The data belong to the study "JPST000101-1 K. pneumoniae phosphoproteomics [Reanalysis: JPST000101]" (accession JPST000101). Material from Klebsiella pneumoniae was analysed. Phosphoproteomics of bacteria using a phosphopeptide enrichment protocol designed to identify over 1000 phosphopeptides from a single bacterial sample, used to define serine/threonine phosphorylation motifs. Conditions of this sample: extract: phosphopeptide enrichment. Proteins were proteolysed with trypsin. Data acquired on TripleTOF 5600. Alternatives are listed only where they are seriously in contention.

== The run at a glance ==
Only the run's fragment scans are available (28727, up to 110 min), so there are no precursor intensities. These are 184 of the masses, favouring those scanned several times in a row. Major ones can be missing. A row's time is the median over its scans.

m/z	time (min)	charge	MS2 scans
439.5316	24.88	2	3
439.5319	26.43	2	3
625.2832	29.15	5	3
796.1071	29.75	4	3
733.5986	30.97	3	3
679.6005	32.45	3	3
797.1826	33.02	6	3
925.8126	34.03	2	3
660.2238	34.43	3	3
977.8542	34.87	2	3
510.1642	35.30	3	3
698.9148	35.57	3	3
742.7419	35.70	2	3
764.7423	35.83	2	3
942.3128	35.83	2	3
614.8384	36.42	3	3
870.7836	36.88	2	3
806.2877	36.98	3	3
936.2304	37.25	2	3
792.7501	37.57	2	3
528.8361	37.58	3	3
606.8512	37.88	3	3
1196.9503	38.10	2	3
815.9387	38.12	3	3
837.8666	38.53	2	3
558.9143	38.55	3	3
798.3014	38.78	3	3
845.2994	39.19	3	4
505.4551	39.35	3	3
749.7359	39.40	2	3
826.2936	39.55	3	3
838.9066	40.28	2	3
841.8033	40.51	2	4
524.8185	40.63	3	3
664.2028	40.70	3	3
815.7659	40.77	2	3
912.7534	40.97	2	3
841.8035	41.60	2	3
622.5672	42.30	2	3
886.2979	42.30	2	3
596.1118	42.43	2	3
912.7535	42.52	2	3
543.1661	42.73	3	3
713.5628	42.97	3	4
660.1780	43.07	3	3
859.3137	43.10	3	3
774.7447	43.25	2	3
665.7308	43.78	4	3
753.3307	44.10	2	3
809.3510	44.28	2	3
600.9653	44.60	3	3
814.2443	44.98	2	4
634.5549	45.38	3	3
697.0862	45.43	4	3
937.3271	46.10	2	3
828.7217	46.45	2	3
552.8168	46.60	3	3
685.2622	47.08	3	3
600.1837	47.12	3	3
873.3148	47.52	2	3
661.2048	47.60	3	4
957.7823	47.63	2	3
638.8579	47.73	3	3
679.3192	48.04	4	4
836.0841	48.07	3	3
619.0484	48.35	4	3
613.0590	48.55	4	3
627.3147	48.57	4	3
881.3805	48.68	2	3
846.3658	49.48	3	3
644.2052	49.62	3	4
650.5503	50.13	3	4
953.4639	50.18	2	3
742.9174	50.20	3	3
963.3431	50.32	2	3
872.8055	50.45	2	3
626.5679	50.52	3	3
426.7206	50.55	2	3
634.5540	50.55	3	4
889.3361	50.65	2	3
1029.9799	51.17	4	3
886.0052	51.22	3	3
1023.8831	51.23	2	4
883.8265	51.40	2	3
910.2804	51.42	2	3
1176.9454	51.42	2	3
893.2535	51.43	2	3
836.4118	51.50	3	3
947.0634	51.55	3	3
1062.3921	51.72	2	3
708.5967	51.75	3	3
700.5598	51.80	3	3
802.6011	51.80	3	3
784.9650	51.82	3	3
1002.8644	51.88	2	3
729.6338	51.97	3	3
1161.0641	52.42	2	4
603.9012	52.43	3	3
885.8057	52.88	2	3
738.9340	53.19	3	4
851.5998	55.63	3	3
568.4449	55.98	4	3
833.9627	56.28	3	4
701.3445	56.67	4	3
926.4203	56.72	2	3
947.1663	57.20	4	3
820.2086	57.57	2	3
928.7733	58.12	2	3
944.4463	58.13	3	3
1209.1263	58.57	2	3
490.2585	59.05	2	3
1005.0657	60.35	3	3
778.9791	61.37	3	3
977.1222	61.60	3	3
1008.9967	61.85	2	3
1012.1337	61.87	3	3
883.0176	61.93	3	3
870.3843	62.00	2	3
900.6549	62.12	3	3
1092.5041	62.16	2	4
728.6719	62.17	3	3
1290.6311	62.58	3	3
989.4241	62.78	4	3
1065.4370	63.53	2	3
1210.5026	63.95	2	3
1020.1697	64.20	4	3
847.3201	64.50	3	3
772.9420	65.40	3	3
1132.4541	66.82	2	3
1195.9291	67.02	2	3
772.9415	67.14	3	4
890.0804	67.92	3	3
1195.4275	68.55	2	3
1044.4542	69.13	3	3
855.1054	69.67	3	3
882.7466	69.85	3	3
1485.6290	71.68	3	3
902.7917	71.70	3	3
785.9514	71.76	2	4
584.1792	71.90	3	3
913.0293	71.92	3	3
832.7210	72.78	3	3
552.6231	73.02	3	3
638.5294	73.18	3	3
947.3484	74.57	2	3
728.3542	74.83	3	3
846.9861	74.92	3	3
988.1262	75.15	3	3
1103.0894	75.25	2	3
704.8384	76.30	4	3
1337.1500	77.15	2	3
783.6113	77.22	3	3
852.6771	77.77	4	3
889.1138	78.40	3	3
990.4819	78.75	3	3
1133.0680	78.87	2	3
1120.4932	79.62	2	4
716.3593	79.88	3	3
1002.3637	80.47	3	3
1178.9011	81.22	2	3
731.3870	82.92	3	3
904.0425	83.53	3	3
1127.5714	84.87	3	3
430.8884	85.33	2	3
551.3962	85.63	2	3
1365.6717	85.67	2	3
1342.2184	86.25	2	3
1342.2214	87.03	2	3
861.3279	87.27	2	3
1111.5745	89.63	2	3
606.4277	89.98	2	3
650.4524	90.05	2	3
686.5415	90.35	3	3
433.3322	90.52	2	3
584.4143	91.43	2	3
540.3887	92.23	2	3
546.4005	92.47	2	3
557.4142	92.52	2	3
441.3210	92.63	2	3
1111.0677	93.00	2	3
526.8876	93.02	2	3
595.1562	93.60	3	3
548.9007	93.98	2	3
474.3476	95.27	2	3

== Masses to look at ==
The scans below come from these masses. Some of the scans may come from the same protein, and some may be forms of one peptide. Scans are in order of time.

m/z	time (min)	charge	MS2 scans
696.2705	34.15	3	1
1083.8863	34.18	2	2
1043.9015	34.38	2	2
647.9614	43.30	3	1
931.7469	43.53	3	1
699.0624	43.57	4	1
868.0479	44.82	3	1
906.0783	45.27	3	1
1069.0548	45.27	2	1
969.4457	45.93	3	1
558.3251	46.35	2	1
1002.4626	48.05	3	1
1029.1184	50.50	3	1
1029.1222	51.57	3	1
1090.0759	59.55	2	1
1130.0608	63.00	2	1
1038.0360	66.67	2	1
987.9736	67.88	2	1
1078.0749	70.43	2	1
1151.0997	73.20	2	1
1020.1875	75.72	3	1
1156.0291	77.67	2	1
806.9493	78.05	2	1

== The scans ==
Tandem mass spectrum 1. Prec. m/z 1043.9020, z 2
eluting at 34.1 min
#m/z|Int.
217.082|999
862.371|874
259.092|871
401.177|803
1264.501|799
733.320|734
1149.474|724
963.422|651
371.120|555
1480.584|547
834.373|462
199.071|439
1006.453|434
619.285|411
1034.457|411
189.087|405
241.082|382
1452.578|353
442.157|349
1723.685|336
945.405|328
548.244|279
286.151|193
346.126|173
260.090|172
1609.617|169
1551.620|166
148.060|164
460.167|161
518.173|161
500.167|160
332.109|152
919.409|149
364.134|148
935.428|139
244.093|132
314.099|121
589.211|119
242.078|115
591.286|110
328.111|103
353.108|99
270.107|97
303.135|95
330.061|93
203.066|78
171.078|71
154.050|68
First choice: REDFANETADDSEAGDSEE [0.99]
From: Small ribosomal subunit protein bS6 (rpsF, A6THB1)
Peak assignments: 148.06 y1 +E, 364.13 y3 +SE, 286.15 b2 +RE, 401.18 b3 +D, 548.24 b4 +F, 619.29 b5 +A, 733.32 b6 +N, 862.37 b7 +E, 963.42 b8 +T, 1034.46 b9 +A, 1149.47 b10 +D, 1264.50 b11 +D, 1480.58 b13 +SE, 1551.62 b14 +A, 1723.69 b16 +GD, 259.09 y2-H2O, 346.13 y3-H2O, 518.17 y5-H2O, 589.21 y6-H2O, 945.41 b8-H2O, 591.29 a5, 834.37 a7, 935.43 a8, 1006.45 a9, 1452.58 a13, 189.09 internal-SE-CO, 199.07 internal-SE-H2O, 203.07 internal-DS, 217.08 internal-SE, 242.08 internal-GDS-H2O, 244.09 internal-NE, 260.09 internal-GDS, 314.10 internal-DSE-H2O, 332.11 internal-DSE

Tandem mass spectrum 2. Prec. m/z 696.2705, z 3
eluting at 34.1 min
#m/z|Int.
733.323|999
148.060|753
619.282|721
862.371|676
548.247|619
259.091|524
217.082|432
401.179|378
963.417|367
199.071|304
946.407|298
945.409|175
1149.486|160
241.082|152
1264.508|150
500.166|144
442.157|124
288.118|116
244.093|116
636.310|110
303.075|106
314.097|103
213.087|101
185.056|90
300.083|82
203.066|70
Same neutral mass as scan 1, in a different charge state and at about the same time. The peaks in common include scan 1's b4, b5, b6, b7, b8, b10, b11 and y1.
First choice: REDFANETADDSEAGDSEE [0.99]
From: Small ribosomal subunit protein bS6 (rpsF, A6THB1)
Peak assignments: 148.06 y1 +E, 401.18 b3 +RED, 548.25 b4 +F, 619.28 b5 +A, 733.32 b6 +N, 862.37 b7 +E, 963.42 b8 +T, 1149.49 b10 +AD, 1264.51 b11 +D, 259.09 y2-H2O, 945.41 b8-H2O, 185.06 internal-DS-H2O, 199.07 internal-SE-H2O, 203.07 internal-DS, 217.08 internal-SE, 244.09 internal-NE, 288.12 internal-TAD

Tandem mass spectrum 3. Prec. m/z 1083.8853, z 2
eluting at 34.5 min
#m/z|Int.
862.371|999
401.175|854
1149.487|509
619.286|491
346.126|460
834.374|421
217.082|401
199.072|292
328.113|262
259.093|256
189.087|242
Compared with scan 2, this peptide measures about 79.97 Da heavier. Shared peaks include scan 2's b3, b5, b7 and b10.
First choice: REDFANETADDSEAGDS[Phospho]EE [0.65]; alternatively REDFANETADDS[Phospho]EAGDSEE [0.25]
The fragments leave the site open.
From: Small ribosomal subunit protein bS6 (rpsF, A6THB1)
Peak assignments for the leading candidate: 401.18 b3 +RED, 619.29 b5 +FA, 862.37 b7 +NE, 1149.49 b10 +TAD, 259.09 y2-H2O, 346.13 y3-H3PO4, 834.37 a7, 189.09 internal-SE-CO, 199.07 internal-SE-H2O, 217.08 internal-SE

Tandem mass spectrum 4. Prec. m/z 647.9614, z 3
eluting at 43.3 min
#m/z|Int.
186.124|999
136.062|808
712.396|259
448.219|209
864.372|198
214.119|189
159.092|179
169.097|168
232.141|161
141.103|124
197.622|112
First choice: NVLGWQDAGHAETDSEGR [0.60]; alternatively none of these [0.40]
From: CTP synthase (glutamine hydrolyzing) (IE992_07360, A0A927DXN4), if the peptide is right
Peak assignments: 232.14 y2 +GR, 448.22 y4 +SE, 864.37 y8, 214.12 b2 +NV, 186.12 a2, 159.09 imm. W

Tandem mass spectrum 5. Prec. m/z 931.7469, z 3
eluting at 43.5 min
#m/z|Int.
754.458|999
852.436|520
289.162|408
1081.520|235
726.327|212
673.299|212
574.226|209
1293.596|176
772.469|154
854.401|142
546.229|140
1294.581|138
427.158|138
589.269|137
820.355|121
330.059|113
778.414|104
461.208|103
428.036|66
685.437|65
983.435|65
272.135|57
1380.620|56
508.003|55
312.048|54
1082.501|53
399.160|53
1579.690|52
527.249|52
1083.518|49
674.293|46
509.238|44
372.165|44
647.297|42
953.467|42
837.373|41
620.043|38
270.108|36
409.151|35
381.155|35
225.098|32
First choice: SDSHFVFYNNTTSPDGAVQHQGDNR [0.99]
From: Chemical-damaging agent resistance protein C (terE, A0A2U8T1Z9)
Peak assignments: 289.16 y2 +NR, 461.21 y4 +GD, 589.27 y5 +Q, 726.33 y6 +H, 854.40 y7 +Q, 953.47 y8 +V, 1081.52 y10 +GA, 1293.60 y12 +PD, 647.30 y12^2, 1380.62 y13 +S, 427.16 b4, 574.23 b5 +F, 673.30 b6 +V, 820.36 b7 +F, 983.44 b8 +Y, 272.14 y2-NH3, 837.37 y7-NH3, 409.15 b4-H2O, 1579.69 b14-H2O, 399.16 a4, 546.23 a5, 225.10 internal-SH, 270.11 internal-PDG, 372.17 internal-SHF

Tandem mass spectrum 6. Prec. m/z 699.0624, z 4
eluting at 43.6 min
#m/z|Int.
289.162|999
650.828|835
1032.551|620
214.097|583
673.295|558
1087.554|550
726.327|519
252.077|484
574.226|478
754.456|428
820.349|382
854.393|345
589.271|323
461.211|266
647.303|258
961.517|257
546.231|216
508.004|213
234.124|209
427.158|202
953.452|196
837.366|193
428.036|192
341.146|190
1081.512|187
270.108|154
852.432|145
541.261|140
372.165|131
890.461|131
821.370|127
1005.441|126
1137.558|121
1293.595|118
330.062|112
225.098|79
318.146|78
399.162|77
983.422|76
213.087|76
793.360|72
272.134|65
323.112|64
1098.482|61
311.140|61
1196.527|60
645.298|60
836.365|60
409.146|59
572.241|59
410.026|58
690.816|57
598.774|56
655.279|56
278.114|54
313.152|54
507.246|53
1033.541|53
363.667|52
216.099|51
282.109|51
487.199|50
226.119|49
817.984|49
Same neutral mass as scan 5, in a different charge state and at about the same time. Shared peaks include scan 5's y4, y5, y6, y7, y8, y10, y12 and y12^2.
First choice: SDSHFVFYNNTTSPDGAVQHQGDNR [0.99]
From: Chemical-damaging agent resistance protein C (terE, A0A2U8T1Z9)
Peak assignments: 289.16 y2 +NR, 461.21 y4 +GD, 589.27 y5 +Q, 726.33 y6 +H, 363.67 y6^2, 854.39 y7 +Q, 953.45 y8 +V, 1081.51 y10 +GA, 541.26 y10^2, 598.77 y11^2 +D, 1293.60 y12 +P, 647.30 y12^2, 690.82 y13^2 +S, 427.16 b4, 574.23 b5 +F, 673.30 b6 +V, 983.42 b8 +FY, 272.13 y2-NH3, 572.24 y5-NH3, 837.37 y7-NH3, 409.15 b4-H2O, 655.28 b6-H2O, 399.16 a4, 546.23 a5, 645.30 a6, 213.09 internal-PD, 216.10 internal-NT, 225.10 internal-SH, 270.11 internal-PDG, 278.11 internal-YN, 311.14 internal-FY, 341.15 internal-PDGA, 372.17 internal-SHF

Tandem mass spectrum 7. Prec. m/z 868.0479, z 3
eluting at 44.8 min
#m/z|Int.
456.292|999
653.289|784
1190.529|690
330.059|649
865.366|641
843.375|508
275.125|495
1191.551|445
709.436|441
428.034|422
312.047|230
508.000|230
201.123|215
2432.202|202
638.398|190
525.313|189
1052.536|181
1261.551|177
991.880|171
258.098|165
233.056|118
First choice: HHEYLYHVM[Oxidation]DAPEVPDAEYDR [0.90]
From: DNA ligase (ligA, A6TC47)
Peak assignments: 653.29 y5, 865.37 y7 +PD, 1190.53 y10 +PEV, 1261.55 y11 +A, 275.13 b2 +HH, 843.38 b6

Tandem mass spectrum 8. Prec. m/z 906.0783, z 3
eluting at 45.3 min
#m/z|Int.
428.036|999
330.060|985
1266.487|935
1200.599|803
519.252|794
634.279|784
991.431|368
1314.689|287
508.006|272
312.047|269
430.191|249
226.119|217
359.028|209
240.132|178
First choice: LAQQYDRPLDIHC[Carbamidomethyl]DEIDDEQSR [0.60]; alternatively none of these [0.40]
From: Cytosine deaminase (Q6294_20645, A0AAW8AJQ7), if the peptide is right
Peak assignments: 519.25 y4, 634.28 y5 +D, 991.43 y8 +EID, 1266.49 y10 +C[Carbamidomethyl]D, 1200.60 b10

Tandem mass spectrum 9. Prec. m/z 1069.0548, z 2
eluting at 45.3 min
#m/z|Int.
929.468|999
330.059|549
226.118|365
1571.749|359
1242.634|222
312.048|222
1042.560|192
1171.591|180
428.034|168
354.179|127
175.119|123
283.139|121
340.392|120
First choice: VLPQGAGSGQAELPEEAVQTR [0.90]
From: YbhB (ybhB, A0AB74GNT7)
Peak assignments: 175.12 y1 +R, 929.47 y8, 1042.56 y9 +L, 1171.59 y10 +E, 1242.63 y11 +A, 1571.75 y15, 226.12 internal-PQ, 283.14 internal-PQG, 354.18 internal-PQGA

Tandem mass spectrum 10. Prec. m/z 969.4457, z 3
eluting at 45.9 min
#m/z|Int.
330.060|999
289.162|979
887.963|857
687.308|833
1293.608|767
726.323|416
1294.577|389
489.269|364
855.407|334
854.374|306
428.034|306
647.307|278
Against scan 6, this peptide measures about 113.09 Da heavier. The peaks in common include that scan's y2, y6, y7, y12 and y12^2. Moved by the same mass: scan 6's b5 to 687.31 (b6 here).
First choice: LSDSHFVFYNNTTSPDGAVQHQGDNR [0.60]; alternatively none of these [0.40]
From: Chemical-damaging agent resistance protein C (terE, A0A2U8T1Z9), if the peptide is right
Peak assignments: 289.16 y2 +NR, 726.32 y6, 854.37 y7 +Q, 1293.61 y12, 647.31 y12^2, 687.31 b6

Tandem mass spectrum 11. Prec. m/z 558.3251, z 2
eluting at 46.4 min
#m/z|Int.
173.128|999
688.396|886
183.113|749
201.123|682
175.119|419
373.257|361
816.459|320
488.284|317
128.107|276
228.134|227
First choice: VTVQSLDVVR [0.99]
From: Large ribosomal subunit protein uL3 (rplC, A6TEX2)
Peak assignments: 175.12 y1 +R, 373.26 y3 +VV, 488.28 y4 +D, 688.40 y6 +SL, 816.46 y7 +Q, 201.12 b2 +VT, 183.11 b2-H2O, 173.13 a2, 228.13 internal-VQ

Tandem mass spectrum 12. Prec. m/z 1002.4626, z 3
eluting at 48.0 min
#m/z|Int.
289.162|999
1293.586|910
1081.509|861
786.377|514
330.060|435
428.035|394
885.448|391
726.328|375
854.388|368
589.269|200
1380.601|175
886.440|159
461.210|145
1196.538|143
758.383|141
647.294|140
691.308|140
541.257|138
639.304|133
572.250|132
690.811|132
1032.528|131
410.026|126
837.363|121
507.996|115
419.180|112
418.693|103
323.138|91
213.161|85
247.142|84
Against scan 6, this peptide measures about 212.15 Da heavier. Recurring here: that scan's y5, y6, y7, y10, y10^2, y12, y12^2 and y13^2. Moved by the same mass: scan 6's b4 to 639.30 (b6 here), b5 to 786.38 (b7 here), b6 to 885.45 (b8 here).
First choice: VLSDSHFVFYNNTTSPDGAVQHQGDNR [0.99]
From: Chemical-damaging agent resistance protein C (terE, A0A2U8T1Z9)
Peak assignments: 289.16 y2 +NR, 461.21 y4 +GD, 589.27 y5 +Q, 726.33 y6 +H, 854.39 y7 +Q, 1081.51 y10 +GAV, 541.26 y10^2, 1196.54 y11 +D, 1293.59 y12 +P, 647.29 y12^2, 1380.60 y13 +S, 690.81 y13^2, 213.16 b2 +VL, 639.30 b6, 786.38 b7 +F, 885.45 b8 +V, 1032.53 b9 +F, 572.25 y5-NH3, 837.36 y7-NH3, 418.69 y7-H2O^2, 419.18 y7-NH3^2, 758.38 a7, 247.14 internal-FV, 691.31 y13^2 13C

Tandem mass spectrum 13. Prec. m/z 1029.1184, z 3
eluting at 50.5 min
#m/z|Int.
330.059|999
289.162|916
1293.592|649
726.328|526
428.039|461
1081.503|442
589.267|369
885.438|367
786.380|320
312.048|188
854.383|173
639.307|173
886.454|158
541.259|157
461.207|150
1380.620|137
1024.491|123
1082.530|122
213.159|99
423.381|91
First choice: VLSDSHFVFYNNTTS[Phospho]PDGAVQHQGDNR [0.30]; alternatively VLSDSHFVFYNNTT[Phospho]SPDGAVQHQGDNR [0.20]; alternatively VLSDSHFVFYNNT[Phospho]TSPDGAVQHQGDNR [0.20]; alternatively VLSDSHFVFY[Phospho]NNTTSPDGAVQHQGDNR [0.15]
The fragments leave the site open.
From: Chemical-damaging agent resistance protein C (terE, A0A2U8T1Z9)
Peak assignments for the leading candidate: 289.16 y2 +NR, 461.21 y4 +GD, 589.27 y5 +Q, 726.33 y6 +H, 854.38 y7 +Q, 1024.49 y9 +AV, 1081.50 y10 +G, 541.26 y10^2, 1293.59 y12 +PD, 213.16 b2 +VL, 639.31 b6, 786.38 b7 +F, 885.44 b8 +V

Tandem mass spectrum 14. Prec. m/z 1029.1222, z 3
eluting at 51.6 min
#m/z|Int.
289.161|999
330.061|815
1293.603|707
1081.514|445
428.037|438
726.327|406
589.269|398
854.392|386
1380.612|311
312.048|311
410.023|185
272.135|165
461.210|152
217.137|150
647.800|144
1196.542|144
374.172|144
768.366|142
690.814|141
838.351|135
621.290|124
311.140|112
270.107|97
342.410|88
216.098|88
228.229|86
First choice: VLSDS[Phospho]HFVFYNNTTSPDGAVQHQGDNR [0.45]; alternatively VLS[Phospho]DSHFVFYNNTTSPDGAVQHQGDNR [0.45]; alternatively none of these [0.10]
The fragments leave the site open.
From: Chemical-damaging agent resistance protein C (terE, A0A2U8T1Z9)
Peak assignments for the leading candidate: 289.16 y2 +NR, 461.21 y4 +GD, 589.27 y5 +Q, 726.33 y6 +H, 854.39 y7 +Q, 1081.51 y10 +GAV, 1196.54 y11 +D, 1293.60 y12 +P, 1380.61 y13 +S, 690.81 y13^2, 272.14 y2-NH3, 768.37 b7-H3PO4, 216.10 internal-NT, 270.11 internal-PDG, 311.14 internal-FY

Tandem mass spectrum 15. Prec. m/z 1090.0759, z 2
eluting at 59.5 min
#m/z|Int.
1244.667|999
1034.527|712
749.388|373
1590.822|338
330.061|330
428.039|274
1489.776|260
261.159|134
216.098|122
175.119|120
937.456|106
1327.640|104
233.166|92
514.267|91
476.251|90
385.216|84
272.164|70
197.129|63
First choice: LFSQLTGSTPLPSTPSYNIR [0.90]
From: Hsp20 family protein (FME62_10195, A0A9Q7DCB0)
Peak assignments: 175.12 y1 +R, 749.39 y6, 937.46 y8 +ST, 1034.53 y9 +P, 1244.67 y11 +PL, 1489.78 y14 +GST, 1590.82 y15 +T, 261.16 b2 +LF, 476.25 b4 +SQ, 385.22 y3-NH3, 233.17 a2, 216.10 internal-SQ

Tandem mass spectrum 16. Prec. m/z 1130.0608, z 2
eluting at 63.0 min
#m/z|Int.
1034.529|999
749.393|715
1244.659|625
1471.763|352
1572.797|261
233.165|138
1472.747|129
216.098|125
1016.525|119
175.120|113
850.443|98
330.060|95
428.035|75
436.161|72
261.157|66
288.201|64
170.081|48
Against scan 15, this peptide measures about 79.97 Da heavier. Recurring here: that scan's b2, y1, y6, y9 and y11.
First choice: LFSQLTGST[Phospho]PLPSTPSYNIR [0.60]; alternatively LFSQLTGS[Phospho]TPLPSTPSYNIR [0.30]
The fragments leave the site open.
From: Hsp20 family protein (FME62_10195, A0A9Q7DCB0)
Peak assignments for the leading candidate: 175.12 y1 +R, 288.20 y2 +I, 749.39 y6, 850.44 y7 +T, 1034.53 y9 +PS, 1244.66 y11 +PL, 261.16 b2 +LF, 1016.53 y9-H2O, 1471.76 y14-H3PO4, 1572.80 y15-H3PO4, 233.17 a2, 216.10 internal-SQ

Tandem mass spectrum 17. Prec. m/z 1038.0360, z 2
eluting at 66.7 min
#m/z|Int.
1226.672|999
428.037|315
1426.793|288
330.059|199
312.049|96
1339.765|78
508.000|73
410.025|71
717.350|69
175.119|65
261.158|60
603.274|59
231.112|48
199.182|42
First choice: FTEDGVSIPVTVIEVEANR [0.90]
From: Large ribosomal subunit protein uL3 (rplC, A6TEX2)
Peak assignments: 175.12 y1 +R, 717.35 y6, 1226.67 y11, 1339.77 y12 +I, 1426.79 y13 +S, 231.11 b2-H2O

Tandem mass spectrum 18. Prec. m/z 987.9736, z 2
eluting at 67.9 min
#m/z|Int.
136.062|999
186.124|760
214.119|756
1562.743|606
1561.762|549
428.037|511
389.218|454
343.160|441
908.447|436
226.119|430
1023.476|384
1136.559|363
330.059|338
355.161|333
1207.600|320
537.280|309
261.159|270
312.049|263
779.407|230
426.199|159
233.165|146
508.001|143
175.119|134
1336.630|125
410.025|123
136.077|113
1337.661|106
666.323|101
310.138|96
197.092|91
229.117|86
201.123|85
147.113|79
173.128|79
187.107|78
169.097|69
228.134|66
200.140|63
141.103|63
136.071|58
First choice: NVEAPQEAIDELETNFR [0.99]
From: Small ribosomal subunit protein bS6 (rpsF, A6THB1)
Peak assignments: 175.12 y1 +R, 537.28 y4 +TNF, 666.32 y5 +E, 779.41 y6 +L, 908.45 y7 +E, 1023.48 y8 +D, 1136.56 y9 +I, 1207.60 y10 +A, 1336.63 y11 +E, 1561.76 y13 +PQ, 214.12 b2 +NV, 343.16 b3 +E, 197.09 b2-NH3, 186.12 a2, 141.10 internal-AP-CO, 169.10 internal-AP, 201.12 internal-VE-CO, 226.12 internal-PQ, 229.12 internal-VE, 355.16 internal-PQE, 426.20 internal-EAPQ

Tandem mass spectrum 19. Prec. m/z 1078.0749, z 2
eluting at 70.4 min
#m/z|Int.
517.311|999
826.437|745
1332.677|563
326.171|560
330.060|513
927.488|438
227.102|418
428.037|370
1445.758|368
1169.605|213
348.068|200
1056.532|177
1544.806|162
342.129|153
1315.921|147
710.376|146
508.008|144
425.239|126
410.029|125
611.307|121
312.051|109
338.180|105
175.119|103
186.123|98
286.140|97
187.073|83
First choice: GIDPEVVIYLETPPDAGTLR [0.45]; alternatively GIDPEVVLYLETPPDAGTLR [0.45]
The I/L forms fit the peaks equally well.
From: Arsenate reductase (yfgD, A0ABD7NNQ5)
Peak assignments for the leading candidate: 175.12 y1 +R, 517.31 y5, 826.44 y8 +PPD, 927.49 y9 +T, 1056.53 y10 +E, 1169.61 y11 +L, 1332.68 y12 +Y, 1445.76 y13 +I, 1544.81 y14 +V, 286.14 b3 +GID, 611.31 b6 +PEV, 710.38 b7 +V, 187.07 internal-DA, 227.10 internal-PE, 326.17 internal-IDP, 342.13 internal-DPE, 425.24 internal-PEVV

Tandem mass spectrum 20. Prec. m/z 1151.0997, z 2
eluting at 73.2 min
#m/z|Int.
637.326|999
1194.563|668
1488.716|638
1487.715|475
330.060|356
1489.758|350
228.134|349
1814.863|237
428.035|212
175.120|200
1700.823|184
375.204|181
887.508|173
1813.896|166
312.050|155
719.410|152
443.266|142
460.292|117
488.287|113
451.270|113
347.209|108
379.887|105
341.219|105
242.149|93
First choice: AGVFILNVGHVAEEIDGEYLR [0.90]
From: Adenosylhomocysteinase (CP554_25015, A0A483F8B4)
Peak assignments: 175.12 y1 +R, 451.27 y3 +YL, 637.33 y5 +GE, 1194.56 y10, 1487.72 y13 +GHV, 1700.82 y15 +NV, 1813.90 y16 +L, 228.13 b3 +AGV, 375.20 b4 +F, 488.29 b5 +I, 347.21 a4, 460.29 a5, 341.22 internal-ILN, 1488.72 y13 13C

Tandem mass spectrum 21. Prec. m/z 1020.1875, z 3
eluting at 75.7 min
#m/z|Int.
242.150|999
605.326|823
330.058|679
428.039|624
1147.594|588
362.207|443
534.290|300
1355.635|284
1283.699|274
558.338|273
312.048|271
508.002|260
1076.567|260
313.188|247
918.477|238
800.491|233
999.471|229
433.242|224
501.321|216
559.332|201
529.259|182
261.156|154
First choice: LQAAYDGWHVVDLQEAIASADVVATATGGK via the M+2 peak [0.90]
From: Adenosylhomocysteinase (CP554_25015, A0A483F8B4)
Peak assignments: 261.16 y3 +GGK, 362.21 y4 +T, 433.24 y5 +A, 534.29 y6 +T, 605.33 y7 +A, 918.48 y10 +DVV, 1076.57 y12 +SA, 1147.59 y13 +A, 242.15 b2 +LQ, 313.19 b3 +A, 1355.64 b12

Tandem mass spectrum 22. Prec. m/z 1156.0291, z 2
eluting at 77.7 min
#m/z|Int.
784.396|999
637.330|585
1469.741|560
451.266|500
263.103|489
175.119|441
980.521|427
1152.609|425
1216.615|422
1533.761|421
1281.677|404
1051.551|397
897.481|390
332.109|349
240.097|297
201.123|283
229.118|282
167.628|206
First choice: FDLSEDASTETAM[Oxidation]IFGELYR [0.90]
From: Chemical-damaging agent resistance protein C (terE, A0A2U8T1Z9)
Peak assignments: 175.12 y1 +R, 451.27 y3 +LY, 637.33 y5 +GE, 784.40 y6 +F, 897.48 y7 +I, 1216.62 y10 +TAM[Oxidation], 263.10 b2 +FD, 980.52 y8-CH4SO, 1051.55 y9-CH4SO, 1152.61 y10-CH4SO, 201.12 internal-LS, 229.12 internal-DL, 332.11 internal-SED

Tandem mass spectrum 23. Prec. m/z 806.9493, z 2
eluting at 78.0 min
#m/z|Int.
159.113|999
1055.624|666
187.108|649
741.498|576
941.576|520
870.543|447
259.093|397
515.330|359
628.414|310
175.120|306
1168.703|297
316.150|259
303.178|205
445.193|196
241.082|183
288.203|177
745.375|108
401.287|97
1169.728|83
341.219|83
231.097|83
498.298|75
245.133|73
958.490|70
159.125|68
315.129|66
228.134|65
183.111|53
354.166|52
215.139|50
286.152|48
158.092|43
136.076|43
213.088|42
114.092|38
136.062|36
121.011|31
First choice: SVEELNAELLNLLR [0.99]
From: Large ribosomal subunit protein uL29 (rpmC, A6TEW4)
Peak assignments: 175.12 y1 +R, 288.20 y2 +L, 401.29 y3 +L, 515.33 y4 +N, 628.41 y5 +L, 741.50 y6 +L, 870.54 y7 +E, 941.58 y8 +A, 1055.62 y9 +N, 1168.70 y10 +L, 187.11 b2 +SV, 316.15 b3 +E, 445.19 b4 +E, 158.09 y1-NH3, 159.11 a2, 228.13 internal-LN, 231.10 internal-EE-CO, 241.08 internal-EE-H2O, 259.09 internal-EE, 315.13 internal-NAE, 341.22 internal-LLN

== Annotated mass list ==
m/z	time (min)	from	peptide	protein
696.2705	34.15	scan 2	REDFANETADDSEAGDSEE	rpsF
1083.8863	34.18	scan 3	REDFANETADDSEAGDS[Phospho]EE (site uncertain)	rpsF
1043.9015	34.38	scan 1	REDFANETADDSEAGDSEE	rpsF
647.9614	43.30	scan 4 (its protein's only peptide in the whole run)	NVLGWQDAGHAETDSEGR (uncertain)	CTP synthase (glutamine hydrolyzing) (A0A927DXN4), if the peptide is right (rests on one peptide)
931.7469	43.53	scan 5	SDSHFVFYNNTTSPDGAVQHQGDNR	terE
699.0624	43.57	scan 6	SDSHFVFYNNTTSPDGAVQHQGDNR	terE
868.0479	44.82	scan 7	HHEYLYHVM[Oxidation]DAPEVPDAEYDR	ligA
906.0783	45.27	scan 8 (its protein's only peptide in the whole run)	LAQQYDRPLDIHC[Carbamidomethyl]DEIDDEQSR (uncertain)	Cytosine deaminase (A0AAW8AJQ7), if the peptide is right (rests on one peptide)
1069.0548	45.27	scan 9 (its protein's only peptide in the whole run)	VLPQGAGSGQAELPEEAVQTR	ybhB (rests on one peptide)
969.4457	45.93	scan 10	LSDSHFVFYNNTTSPDGAVQHQGDNR (uncertain)	terE, if the peptide is right
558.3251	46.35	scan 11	VTVQSLDVVR	rplC
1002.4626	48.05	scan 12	VLSDSHFVFYNNTTSPDGAVQHQGDNR	terE
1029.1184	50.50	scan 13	VLSDSHFVFYNNTTS[Phospho]PDGAVQHQGDNR (site uncertain)	terE
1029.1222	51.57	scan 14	VLSDS[Phospho]HFVFYNNTTSPDGAVQHQGDNR (site uncertain)	terE
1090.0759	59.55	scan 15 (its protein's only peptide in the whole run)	LFSQLTGSTPLPSTPSYNIR	Hsp20 family protein (A0A9Q7DCB0) (rests on one peptide)
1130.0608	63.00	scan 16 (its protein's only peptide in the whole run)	LFSQLTGST[Phospho]PLPSTPSYNIR (site uncertain)	Hsp20 family protein (A0A9Q7DCB0) (rests on one peptide)
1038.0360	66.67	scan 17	FTEDGVSIPVTVIEVEANR	rplC
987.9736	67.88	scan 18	NVEAPQEAIDELETNFR	rpsF
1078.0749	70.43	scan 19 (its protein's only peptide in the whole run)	GIDPEVVIYLETPPDAGTLR (I or L uncertain)	yfgD (rests on one peptide)
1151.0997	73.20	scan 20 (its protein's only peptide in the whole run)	AGVFILNVGHVAEEIDGEYLR	Adenosylhomocysteinase (A0A483F8B4) (rests on one peptide)
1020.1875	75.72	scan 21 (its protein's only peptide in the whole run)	LQAAYDGWHVVDLQEAIASADVVATATGGK via the M+2 peak	Adenosylhomocysteinase (A0A483F8B4) (rests on one peptide)
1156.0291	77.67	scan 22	FDLSEDASTETAM[Oxidation]IFGELYR	terE
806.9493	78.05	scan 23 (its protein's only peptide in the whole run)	SVEELNAELLNLLR	rpmC (rests on one peptide)

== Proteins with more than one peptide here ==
- Scans 1, 2, 3 and 18: 2 peptides of Small ribosomal subunit protein bS6 (rpsF, A6THB1). These scans cover residues 63-79 and 113-131 of its 131 residues.
- Scans 5, 6, 12, 13, 14 and 22: 3 peptides of Chemical-damaging agent resistance protein C (terE, A0A2U8T1Z9). These scans cover residues 54-80 and 143-162 of its 191 residues. Scan 10 may belong here too.
- Scans 11 and 17: 2 peptides of Large ribosomal subunit protein uL3 (rplC, A6TEX2). These scans cover residues 15-33 and 170-179 of its 209 residues.
- Scans 20 and 21: 2 peptides of Adenosylhomocysteinase (CP554_25015, A0A483F8B4). These scans cover residues 227-256 and 269-289 of its 369 residues.